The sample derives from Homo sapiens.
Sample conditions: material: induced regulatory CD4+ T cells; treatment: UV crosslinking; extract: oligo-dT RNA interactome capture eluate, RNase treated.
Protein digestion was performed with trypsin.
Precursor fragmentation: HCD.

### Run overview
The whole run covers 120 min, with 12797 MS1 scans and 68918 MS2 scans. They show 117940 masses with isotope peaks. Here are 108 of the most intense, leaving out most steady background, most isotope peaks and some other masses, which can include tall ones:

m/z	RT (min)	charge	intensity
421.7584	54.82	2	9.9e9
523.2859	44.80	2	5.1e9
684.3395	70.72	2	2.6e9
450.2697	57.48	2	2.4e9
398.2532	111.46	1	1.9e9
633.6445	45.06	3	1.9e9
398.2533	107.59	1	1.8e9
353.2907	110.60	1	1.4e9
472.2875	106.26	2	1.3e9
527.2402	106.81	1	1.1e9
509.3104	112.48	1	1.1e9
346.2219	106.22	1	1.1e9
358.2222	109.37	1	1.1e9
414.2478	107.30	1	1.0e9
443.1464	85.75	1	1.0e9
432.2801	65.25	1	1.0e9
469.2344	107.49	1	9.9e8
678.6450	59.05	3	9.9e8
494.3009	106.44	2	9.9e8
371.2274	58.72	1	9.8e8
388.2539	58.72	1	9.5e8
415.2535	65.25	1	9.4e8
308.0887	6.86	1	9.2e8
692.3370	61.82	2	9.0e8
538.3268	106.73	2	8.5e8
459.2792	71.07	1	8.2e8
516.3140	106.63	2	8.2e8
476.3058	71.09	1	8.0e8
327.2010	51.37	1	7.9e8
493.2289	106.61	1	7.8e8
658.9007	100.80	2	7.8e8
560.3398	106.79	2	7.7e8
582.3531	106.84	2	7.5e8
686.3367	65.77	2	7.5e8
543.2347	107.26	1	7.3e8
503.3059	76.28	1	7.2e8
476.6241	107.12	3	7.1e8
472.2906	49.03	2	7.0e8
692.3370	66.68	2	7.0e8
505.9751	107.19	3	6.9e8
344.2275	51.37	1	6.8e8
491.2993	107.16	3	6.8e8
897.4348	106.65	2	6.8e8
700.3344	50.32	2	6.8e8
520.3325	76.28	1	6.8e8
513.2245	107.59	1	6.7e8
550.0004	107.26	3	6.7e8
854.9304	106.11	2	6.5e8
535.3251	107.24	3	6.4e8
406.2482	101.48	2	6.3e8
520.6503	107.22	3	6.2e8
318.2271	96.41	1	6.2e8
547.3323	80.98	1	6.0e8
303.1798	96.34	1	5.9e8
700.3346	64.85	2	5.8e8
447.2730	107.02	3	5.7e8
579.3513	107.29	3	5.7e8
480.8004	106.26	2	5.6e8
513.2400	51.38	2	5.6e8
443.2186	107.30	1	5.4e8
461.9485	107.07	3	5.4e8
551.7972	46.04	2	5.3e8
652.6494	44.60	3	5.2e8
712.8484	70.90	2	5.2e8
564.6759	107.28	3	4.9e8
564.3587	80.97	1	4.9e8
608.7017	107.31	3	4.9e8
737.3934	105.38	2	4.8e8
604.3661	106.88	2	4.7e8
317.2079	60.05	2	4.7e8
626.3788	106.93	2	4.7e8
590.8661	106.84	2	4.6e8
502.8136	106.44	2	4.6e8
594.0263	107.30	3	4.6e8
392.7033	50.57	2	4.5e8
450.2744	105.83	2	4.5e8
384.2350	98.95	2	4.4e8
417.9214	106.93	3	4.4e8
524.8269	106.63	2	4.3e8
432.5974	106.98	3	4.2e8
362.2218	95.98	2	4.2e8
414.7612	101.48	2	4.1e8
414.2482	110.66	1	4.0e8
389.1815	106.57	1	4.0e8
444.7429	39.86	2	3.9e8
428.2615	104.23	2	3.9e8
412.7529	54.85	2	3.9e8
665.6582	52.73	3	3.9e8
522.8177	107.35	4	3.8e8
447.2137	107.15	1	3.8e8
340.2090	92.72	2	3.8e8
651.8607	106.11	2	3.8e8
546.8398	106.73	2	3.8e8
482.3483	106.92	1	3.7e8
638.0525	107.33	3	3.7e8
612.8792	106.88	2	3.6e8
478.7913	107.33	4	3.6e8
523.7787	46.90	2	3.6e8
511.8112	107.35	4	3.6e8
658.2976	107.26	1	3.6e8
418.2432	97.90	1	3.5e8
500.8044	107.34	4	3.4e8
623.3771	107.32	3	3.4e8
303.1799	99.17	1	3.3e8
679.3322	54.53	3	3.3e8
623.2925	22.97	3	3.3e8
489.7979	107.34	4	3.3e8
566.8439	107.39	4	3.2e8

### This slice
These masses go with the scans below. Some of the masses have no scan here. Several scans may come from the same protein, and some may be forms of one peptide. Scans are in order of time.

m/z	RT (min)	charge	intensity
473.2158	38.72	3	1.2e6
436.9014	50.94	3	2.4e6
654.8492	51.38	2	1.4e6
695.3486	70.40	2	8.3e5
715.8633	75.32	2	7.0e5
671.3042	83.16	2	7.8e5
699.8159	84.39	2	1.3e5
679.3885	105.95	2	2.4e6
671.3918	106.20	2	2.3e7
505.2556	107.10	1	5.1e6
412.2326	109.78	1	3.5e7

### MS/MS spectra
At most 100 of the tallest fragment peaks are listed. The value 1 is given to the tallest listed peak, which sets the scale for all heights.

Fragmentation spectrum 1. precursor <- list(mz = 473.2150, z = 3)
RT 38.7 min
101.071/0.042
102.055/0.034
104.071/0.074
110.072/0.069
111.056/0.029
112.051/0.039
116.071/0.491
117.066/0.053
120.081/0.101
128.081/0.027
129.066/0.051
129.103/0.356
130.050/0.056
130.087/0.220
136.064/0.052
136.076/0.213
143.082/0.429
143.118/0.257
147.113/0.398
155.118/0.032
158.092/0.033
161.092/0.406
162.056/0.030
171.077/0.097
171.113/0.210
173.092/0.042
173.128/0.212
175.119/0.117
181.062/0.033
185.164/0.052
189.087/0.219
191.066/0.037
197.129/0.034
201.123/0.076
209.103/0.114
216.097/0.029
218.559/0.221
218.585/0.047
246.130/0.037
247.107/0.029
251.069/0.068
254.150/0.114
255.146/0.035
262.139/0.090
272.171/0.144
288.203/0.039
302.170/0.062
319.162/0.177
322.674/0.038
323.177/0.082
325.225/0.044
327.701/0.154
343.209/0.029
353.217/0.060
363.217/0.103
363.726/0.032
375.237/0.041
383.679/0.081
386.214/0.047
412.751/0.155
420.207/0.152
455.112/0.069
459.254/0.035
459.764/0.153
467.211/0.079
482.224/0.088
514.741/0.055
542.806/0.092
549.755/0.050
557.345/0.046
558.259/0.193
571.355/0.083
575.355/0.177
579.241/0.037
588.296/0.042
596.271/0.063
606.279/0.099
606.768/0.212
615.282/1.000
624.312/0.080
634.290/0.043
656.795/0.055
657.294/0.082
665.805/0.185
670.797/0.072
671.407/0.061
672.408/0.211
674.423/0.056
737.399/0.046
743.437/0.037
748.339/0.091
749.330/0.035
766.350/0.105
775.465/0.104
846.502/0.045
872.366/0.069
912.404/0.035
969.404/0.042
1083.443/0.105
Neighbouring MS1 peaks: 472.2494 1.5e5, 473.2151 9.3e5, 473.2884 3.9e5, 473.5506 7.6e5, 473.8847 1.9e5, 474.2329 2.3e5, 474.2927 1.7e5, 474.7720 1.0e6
Peak annotations: 102.055 is immonium E, 120.081 is immonium F, 129.103 is y1-H2O, 130.087 is y1-NH3, 136.076 is immonium Y, 147.113 is y1, 161.092 is a2, 171.077 is b2-H2O, 189.087 is b2, 262.139 is y2, 319.162 is y3, 467.211 is parent-H2O^3, 482.224 is y4, 514.741 is y8^2, 558.259 is y9^2, 579.241 is y5-NH3, 596.271 is y5, 606.279 is y10-H2O^2, 606.768 is y10-NH3^2, 615.282 is y10^2, 656.795 is y11-H2O^2, 657.294 is y11-NH3^2, 665.805 is y11^2
Best match: STNSRFENYGDK
Est. probability: 99%

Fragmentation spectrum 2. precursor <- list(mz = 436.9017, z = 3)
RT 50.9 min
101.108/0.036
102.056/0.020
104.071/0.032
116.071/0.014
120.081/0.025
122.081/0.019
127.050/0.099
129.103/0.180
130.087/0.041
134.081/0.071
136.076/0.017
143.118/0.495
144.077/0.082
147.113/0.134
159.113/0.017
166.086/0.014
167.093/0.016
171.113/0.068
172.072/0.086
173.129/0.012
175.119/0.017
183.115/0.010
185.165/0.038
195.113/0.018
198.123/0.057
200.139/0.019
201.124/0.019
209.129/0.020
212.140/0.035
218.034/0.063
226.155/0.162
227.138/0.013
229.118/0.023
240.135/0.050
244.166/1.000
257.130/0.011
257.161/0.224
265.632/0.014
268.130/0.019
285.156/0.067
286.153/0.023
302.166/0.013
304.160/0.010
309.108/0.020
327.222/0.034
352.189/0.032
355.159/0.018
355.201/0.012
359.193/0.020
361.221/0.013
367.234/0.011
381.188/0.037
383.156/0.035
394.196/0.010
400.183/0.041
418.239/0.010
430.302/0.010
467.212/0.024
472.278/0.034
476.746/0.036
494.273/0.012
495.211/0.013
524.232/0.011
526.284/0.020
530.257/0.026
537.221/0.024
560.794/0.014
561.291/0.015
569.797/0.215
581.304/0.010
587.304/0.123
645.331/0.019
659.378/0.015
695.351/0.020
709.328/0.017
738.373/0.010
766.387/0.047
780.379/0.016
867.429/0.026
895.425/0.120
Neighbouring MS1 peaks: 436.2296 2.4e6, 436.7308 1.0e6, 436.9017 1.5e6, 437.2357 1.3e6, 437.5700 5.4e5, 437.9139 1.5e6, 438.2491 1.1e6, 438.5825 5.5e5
Peak annotations: 101.108 is immonium K, 102.056 is immonium E, 129.103 is y1-H2O, 130.087 is y1-NH3, 143.118 is a2, 147.113 is y1, 171.113 is b2, 173.129 is internal-IS-CO, 183.115 is internal-IS-H2O, 201.124 is internal-IS, 226.155 is y2-H2O, 227.138 is y2-NH3, 240.135 is b3-H2O, 244.166 is y2, 355.201 is y3-H2O, 381.188 is internal-SVH[+57.0215], 476.746 is y8^2, 494.273 is internal-ISVH[+57.0215], 526.284 is y9^2, 560.794 is y10-H2O^2, 561.291 is y10-H2O^2 iso1, 569.797 is y10^2
Best match: GISVH[+57.0215]ISNAEPK
Est. probability: 50%
Also possible: GISVHISNAE[+57.0215]PK - 5%; something else - 45%

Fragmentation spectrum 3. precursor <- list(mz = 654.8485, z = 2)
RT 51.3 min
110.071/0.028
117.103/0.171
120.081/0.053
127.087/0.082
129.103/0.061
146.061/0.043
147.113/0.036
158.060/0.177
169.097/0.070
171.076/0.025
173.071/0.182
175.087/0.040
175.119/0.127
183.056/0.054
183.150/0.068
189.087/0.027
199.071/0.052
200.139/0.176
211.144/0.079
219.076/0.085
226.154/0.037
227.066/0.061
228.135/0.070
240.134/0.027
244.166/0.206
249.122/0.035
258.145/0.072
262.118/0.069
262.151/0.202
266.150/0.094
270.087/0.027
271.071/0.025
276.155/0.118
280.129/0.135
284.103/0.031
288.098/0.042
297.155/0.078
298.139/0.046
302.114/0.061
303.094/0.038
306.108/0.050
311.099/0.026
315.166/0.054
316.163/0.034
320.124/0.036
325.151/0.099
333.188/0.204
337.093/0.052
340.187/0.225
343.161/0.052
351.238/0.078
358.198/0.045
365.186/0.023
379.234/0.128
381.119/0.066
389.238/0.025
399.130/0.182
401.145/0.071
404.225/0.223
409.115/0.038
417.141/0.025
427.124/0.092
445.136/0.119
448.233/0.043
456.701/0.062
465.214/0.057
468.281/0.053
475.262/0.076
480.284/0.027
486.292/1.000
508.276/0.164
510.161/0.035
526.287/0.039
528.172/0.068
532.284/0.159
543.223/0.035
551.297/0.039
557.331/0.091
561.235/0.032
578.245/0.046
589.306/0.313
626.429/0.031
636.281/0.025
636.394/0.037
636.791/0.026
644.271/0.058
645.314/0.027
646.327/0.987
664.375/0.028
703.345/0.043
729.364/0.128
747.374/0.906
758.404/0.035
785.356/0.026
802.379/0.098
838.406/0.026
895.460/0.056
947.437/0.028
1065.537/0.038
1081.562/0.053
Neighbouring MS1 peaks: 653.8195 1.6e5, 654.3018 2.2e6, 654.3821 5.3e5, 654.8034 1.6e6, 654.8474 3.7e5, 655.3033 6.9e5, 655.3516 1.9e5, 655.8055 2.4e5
Peak annotations: 110.071 is immonium H, 129.103 is y1-H2O, 147.113 is y1, 200.139 is a2, 226.154 is y2-H2O, 228.135 is b2, 244.166 is y2, 280.129 is internal-AEP-H2O, 297.155 is b3-H2O, 298.139 is internal-AEP, 315.166 is b3, 448.233 is y8^2, 532.284 is y10-H2O^2, 551.297 is b5, 589.306 is y11-NH3^2, 645.314 is y6, 646.327 is parent-NH3^2, 664.375 is b6, 758.404 is y7, 895.460 is y8, 1065.537 is b10, 1081.562 is y10
Best match: [+57.0215]-GISVHISNAEPK
Est. probability: 60%
Also possible: something else - 40%

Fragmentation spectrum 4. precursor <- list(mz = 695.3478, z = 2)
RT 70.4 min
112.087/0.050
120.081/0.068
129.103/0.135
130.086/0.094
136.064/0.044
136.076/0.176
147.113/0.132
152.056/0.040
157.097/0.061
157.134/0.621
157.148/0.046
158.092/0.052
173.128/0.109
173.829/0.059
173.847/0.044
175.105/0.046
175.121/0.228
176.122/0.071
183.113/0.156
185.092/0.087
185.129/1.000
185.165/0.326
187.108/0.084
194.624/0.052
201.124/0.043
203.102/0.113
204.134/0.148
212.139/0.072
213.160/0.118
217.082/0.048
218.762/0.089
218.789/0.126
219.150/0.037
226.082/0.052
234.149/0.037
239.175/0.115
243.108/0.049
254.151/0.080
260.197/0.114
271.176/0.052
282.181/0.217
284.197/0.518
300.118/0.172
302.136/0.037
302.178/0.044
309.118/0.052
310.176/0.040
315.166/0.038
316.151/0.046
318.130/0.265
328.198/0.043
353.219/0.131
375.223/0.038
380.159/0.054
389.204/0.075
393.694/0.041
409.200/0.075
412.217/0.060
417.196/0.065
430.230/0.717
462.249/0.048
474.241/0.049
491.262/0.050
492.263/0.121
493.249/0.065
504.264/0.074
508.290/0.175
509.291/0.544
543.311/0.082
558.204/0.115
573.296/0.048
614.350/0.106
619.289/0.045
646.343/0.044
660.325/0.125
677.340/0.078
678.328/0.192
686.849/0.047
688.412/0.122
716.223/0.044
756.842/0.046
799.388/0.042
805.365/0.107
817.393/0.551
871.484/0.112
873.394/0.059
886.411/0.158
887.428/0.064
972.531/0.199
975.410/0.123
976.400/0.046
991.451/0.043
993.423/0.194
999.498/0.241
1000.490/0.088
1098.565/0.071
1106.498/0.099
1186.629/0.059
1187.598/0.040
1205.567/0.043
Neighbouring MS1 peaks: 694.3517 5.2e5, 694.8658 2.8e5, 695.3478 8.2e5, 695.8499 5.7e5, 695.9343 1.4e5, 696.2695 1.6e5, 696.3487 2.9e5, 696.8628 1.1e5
Peak annotations: 129.103 is y1-H2O, 130.086 is y1-NH3, 147.113 is y1, 157.134 is a2, 185.129 is b2, 260.197 is y2, 284.197 is b3, 375.223 is y3, 417.196 is y7^2, 504.264 is y4, 619.289 is y5, 975.410 is y8-H2O, 976.400 is y8-NH3, 993.423 is y8, 1106.498 is y9, 1205.567 is y10
Best match: AIVIC[+57.0215]P[+15.9949]TDEDLK
Est. probability: 55%
Also possible: something else - 45%

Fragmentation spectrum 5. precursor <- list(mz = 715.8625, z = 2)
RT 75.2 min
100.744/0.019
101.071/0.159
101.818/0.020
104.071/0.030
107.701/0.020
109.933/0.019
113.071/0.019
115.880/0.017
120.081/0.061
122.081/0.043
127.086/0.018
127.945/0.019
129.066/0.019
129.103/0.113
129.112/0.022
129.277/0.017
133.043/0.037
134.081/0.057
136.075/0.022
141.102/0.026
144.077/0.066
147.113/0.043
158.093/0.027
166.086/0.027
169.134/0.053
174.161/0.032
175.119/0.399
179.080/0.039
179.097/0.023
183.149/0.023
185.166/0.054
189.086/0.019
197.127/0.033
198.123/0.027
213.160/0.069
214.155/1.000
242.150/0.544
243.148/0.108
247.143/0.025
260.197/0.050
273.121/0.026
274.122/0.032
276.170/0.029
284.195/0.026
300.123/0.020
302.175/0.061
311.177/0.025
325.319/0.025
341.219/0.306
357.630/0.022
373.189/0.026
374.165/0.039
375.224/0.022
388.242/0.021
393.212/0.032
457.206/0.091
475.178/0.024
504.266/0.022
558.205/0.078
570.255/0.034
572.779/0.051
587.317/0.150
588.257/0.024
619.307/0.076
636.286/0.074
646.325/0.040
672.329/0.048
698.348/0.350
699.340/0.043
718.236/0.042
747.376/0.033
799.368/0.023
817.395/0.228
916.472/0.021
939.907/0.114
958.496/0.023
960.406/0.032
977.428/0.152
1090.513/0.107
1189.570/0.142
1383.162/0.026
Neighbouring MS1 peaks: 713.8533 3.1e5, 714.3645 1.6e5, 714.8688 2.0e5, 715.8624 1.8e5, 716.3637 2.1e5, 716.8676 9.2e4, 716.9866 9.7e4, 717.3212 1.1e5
Peak annotations: 101.071 is a1, 129.066 is b1, 129.103 is y1-H2O, 133.043 is immonium C(cam), 147.113 is y1, 185.166 is internal-IV-CO, 213.160 is internal-IV, 214.155 is a2, 242.150 is b2, 260.197 is y2, 274.122 is internal-IC[+57.0215], 341.219 is b3, 373.189 is internal-VIC[+57.0215], 375.224 is y3, 504.266 is y4, 558.205 is internal-PTDED, 817.395 is y7, 960.406 is y8-NH3, 977.428 is y8, 1090.513 is y9, 1189.570 is y10
Best match: [+57.0215]-AIVIC[+57.0215]PTDEDLK
Est. probability: 85%
Also possible: something else - 15%

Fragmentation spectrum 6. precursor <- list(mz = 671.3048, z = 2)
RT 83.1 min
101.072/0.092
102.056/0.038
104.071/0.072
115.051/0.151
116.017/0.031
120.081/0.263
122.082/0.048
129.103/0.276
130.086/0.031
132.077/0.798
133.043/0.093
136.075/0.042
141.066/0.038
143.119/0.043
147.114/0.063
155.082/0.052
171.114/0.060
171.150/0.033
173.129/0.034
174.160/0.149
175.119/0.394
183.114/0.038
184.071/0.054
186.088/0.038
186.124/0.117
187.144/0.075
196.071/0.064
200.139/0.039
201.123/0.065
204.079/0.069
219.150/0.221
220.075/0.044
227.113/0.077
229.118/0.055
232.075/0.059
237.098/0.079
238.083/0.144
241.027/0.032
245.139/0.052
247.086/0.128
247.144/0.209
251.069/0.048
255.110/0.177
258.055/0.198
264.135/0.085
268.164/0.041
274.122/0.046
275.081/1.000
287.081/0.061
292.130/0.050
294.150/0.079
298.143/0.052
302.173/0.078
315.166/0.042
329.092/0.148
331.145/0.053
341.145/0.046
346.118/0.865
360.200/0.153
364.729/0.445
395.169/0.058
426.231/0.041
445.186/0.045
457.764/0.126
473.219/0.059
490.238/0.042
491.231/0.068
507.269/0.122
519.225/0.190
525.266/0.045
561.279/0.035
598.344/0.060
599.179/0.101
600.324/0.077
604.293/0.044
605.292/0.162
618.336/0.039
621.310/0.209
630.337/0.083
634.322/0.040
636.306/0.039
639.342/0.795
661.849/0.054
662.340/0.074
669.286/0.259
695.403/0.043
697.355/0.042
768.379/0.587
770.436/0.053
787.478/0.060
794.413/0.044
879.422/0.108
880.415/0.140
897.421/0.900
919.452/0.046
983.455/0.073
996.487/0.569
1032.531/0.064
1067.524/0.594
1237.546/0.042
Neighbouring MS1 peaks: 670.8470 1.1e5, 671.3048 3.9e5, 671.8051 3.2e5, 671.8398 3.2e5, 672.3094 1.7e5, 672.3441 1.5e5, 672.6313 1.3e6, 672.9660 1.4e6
Peak annotations: 101.072 is immonium Q, 102.056 is immonium E, 120.081 is immonium F, 133.043 is immonium C(cam), 143.119 is internal-AV-CO, 171.114 is internal-AV, 175.119 is y1, 186.088 is internal-GQ, 201.123 is internal-VE-CO, 204.079 is internal-C[+57.0215]A-CO, 229.118 is internal-VE, 232.075 is internal-C[+57.0215]A, 247.086 is a2, 258.055 is b2-NH3, 275.081 is b2, 329.092 is b3-NH3, 331.145 is internal-C[+57.0215]AV, 346.118 is b3, 360.200 is y3, 445.186 is b4, 490.238 is y4-NH3, 507.269 is y4, 525.266 is y9-H2O^2, 621.310 is y5, 768.379 is y6, 897.421 is y7, 996.487 is y8, 1067.524 is y9
Best match: NC[+57.0215]AVEFNFGQR
Est. probability: 99%

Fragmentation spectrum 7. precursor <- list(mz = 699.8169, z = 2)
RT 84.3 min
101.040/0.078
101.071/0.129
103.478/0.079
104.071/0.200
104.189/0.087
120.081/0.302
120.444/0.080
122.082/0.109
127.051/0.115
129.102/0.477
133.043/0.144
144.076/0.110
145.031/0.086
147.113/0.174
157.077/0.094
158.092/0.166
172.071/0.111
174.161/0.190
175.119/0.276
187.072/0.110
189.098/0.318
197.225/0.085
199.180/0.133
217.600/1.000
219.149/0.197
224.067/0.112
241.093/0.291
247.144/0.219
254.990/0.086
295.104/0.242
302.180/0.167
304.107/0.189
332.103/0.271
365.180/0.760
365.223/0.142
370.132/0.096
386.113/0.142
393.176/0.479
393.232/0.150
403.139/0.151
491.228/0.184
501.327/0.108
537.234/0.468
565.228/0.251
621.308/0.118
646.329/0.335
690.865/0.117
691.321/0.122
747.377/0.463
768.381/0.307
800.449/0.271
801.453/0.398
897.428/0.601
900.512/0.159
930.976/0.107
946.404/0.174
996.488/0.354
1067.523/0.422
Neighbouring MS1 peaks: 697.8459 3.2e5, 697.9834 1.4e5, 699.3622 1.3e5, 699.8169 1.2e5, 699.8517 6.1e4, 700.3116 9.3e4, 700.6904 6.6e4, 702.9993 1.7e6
Compared with scan 6, the neutral mass is about 57.02 Da heavier. Recurring here: that scan's y1, y5, y6, y7, y8 and y9. Shifted by that mass: scan 6's b2 to 332.103, b3 to 403.139.
Peak annotations: 101.071 is immonium Q, 120.081 is immonium F, 133.043 is immonium C(cam), 144.076 is a1, 158.092 is y1-NH3, 172.071 is b1, 175.119 is y1, 304.107 is a2, 332.103 is b2, 386.113 is b3-NH3, 403.139 is b3, 621.308 is y5, 768.381 is y6, 897.428 is y7, 996.488 is y8, 1067.523 is y9
Best match: [+57.0215]-NC[+57.0215]AVEFNFGQR
Est. probability: 80%
Also possible: something else - 20%

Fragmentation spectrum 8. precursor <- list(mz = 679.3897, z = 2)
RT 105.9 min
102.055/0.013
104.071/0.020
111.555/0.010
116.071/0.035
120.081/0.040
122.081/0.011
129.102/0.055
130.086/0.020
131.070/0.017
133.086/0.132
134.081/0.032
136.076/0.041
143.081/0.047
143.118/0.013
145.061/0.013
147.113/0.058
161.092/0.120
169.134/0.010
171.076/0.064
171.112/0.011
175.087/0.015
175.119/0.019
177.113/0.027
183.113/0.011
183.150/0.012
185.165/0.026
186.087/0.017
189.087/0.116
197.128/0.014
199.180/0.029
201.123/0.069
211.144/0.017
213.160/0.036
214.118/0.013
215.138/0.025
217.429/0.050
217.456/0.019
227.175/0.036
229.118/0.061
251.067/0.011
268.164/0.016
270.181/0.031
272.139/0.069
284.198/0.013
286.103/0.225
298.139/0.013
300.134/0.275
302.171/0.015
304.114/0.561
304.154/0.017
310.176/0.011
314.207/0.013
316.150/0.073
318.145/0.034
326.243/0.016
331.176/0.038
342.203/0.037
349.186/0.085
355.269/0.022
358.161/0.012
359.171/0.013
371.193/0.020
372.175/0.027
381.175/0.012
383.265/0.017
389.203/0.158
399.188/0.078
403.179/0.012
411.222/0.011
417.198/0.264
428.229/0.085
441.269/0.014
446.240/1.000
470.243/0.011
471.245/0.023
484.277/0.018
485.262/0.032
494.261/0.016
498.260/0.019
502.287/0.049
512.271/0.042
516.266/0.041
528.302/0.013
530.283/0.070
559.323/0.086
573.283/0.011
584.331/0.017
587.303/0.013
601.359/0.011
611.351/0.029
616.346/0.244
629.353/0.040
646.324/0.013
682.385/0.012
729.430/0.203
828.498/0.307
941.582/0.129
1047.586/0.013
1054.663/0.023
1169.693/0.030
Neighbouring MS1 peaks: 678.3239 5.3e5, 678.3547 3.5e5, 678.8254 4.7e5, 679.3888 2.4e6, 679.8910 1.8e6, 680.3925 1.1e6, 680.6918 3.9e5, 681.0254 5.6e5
Peak annotations: 129.102 is y1-H2O, 130.086 is y1-NH3, 143.118 is internal-LG-CO, 147.113 is y1, 161.092 is a2, 171.076 is b2-H2O, 171.112 is internal-LG, 183.150 is internal-LP-CO, 185.165 is internal-IV-CO, 189.087 is b2, 199.180 is internal-LI-CO, 201.123 is internal-DL-CO, 211.144 is internal-LP, 213.160 is internal-IV, 227.175 is internal-LI, 229.118 is internal-DL, 268.164 is internal-GLP, 270.181 is internal-VLG, 272.139 is internal-PW[+15.9949]-CO, 284.198 is internal-LGL, 286.103 is b3-H2O, 298.139 is internal-SDL-H2O, 300.134 is internal-PW[+15.9949], 304.114 is b3, 316.150 is internal-SDL, 326.243 is internal-LIV, 331.176 is y2-H2O, 342.203 is internal-DLI, 349.186 is y2, 383.265 is internal-IVLG, 389.203 is a4, 399.188 is b4-H2O, 417.198 is b4, 428.229 is y3-H2O, 441.269 is internal-DLIV, 446.240 is y3, 470.243 is internal-GLPW[+15.9949], 502.287 is a5, 512.271 is b5-H2O, 530.283 is b5, 559.323 is y4, 601.359 is a6, 616.346 is y5, 629.353 is b6, 729.430 is y6, 828.498 is y7, 941.582 is y8, 1054.663 is y9, 1169.693 is y10
Best match: TSDLIVLGLPW[+15.9949]K
Est. probability: 75%
Also possible: something else - 25%

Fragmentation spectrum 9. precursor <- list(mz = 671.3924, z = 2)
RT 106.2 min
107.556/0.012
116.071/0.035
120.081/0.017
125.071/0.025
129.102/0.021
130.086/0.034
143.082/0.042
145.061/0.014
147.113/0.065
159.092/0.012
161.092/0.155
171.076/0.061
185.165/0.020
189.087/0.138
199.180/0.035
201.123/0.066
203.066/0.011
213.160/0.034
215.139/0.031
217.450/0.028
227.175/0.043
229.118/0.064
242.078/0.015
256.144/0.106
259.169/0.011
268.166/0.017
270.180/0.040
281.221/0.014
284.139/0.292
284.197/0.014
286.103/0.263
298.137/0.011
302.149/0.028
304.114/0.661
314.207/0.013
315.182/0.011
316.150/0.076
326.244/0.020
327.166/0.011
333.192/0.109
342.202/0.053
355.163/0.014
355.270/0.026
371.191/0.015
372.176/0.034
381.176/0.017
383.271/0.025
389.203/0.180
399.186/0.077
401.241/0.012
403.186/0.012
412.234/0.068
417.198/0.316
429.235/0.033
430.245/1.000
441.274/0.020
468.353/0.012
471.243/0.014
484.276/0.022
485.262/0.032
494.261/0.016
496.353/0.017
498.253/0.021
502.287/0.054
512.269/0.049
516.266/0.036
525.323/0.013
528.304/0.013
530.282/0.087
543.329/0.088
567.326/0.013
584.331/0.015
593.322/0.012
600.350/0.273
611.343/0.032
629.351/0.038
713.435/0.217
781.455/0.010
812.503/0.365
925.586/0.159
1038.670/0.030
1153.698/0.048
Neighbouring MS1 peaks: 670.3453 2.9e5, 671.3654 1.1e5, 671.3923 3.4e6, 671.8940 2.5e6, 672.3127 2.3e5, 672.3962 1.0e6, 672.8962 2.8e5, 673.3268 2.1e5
Peak annotations: 129.102 is y1-H2O, 130.086 is y1-NH3, 147.113 is y1, 159.092 is immonium W, 161.092 is a2, 171.076 is b2-H2O, 185.165 is internal-IV-CO, 189.087 is b2, 199.180 is internal-LI-CO, 201.123 is internal-DL-CO, 203.066 is internal-SD, 213.160 is internal-IV, 227.175 is internal-LI, 229.118 is internal-DL, 256.144 is internal-PW-CO, 268.166 is internal-GLP, 270.180 is internal-VLG, 284.139 is internal-PW, 284.197 is internal-LGL, 286.103 is b3-H2O, 298.137 is internal-SDL-H2O, 304.114 is b3, 315.182 is y2-H2O, 316.150 is internal-SDL, 326.244 is internal-LIV, 333.192 is y2, 342.202 is internal-DLI, 389.203 is a4, 399.186 is b4-H2O, 412.234 is y3-H2O, 417.198 is b4, 429.235 is internal-SDLI, 430.245 is y3, 441.274 is internal-DLIV, 502.287 is a5, 512.269 is b5-H2O, 530.282 is b5, 543.329 is y4, 600.350 is y5, 611.343 is b6-H2O, 629.351 is b6, 713.435 is y6, 812.503 is y7, 925.586 is y8, 1038.670 is y9, 1153.698 is y10
Best match: TSDLIVLGLPWK
Est. probability: 99%

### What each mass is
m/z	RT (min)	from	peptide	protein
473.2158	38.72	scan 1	STNSRFENYGDK	HNRNPUL1
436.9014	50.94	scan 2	GISVH[+57.0215]ISNAEPK (only a guess)	TARDBP, if the peptide is right
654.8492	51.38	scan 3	[+57.0215]-GISVHISNAEPK (uncertain)	TARDBP, if the peptide is right
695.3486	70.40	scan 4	AIVIC[+57.0215]P[+15.9949]TDEDLK (uncertain)	HNRNPUL1, if the peptide is right
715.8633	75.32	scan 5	[+57.0215]-AIVIC[+57.0215]PTDEDLK	HNRNPUL1
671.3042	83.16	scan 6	NC[+57.0215]AVEFNFGQR	HNRNPUL1
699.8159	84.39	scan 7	[+57.0215]-NC[+57.0215]AVEFNFGQR (uncertain)	HNRNPUL1, if the peptide is right
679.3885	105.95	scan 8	TSDLIVLGLPW[+15.9949]K (uncertain)	TARDBP, if the peptide is right
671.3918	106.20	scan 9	TSDLIVLGLPWK	TARDBP
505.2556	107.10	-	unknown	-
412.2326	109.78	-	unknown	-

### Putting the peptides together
- Scans 1, 5 and 6: 3 peptides of Heterogeneous nuclear ribonucleoprotein U-like protein 1 (HNRNPUL1, Q9BUJ2). These scans cover residues 311-322, 376-386 and 528-539 of its 856 residues. Scans 4 and 7 may belong here too.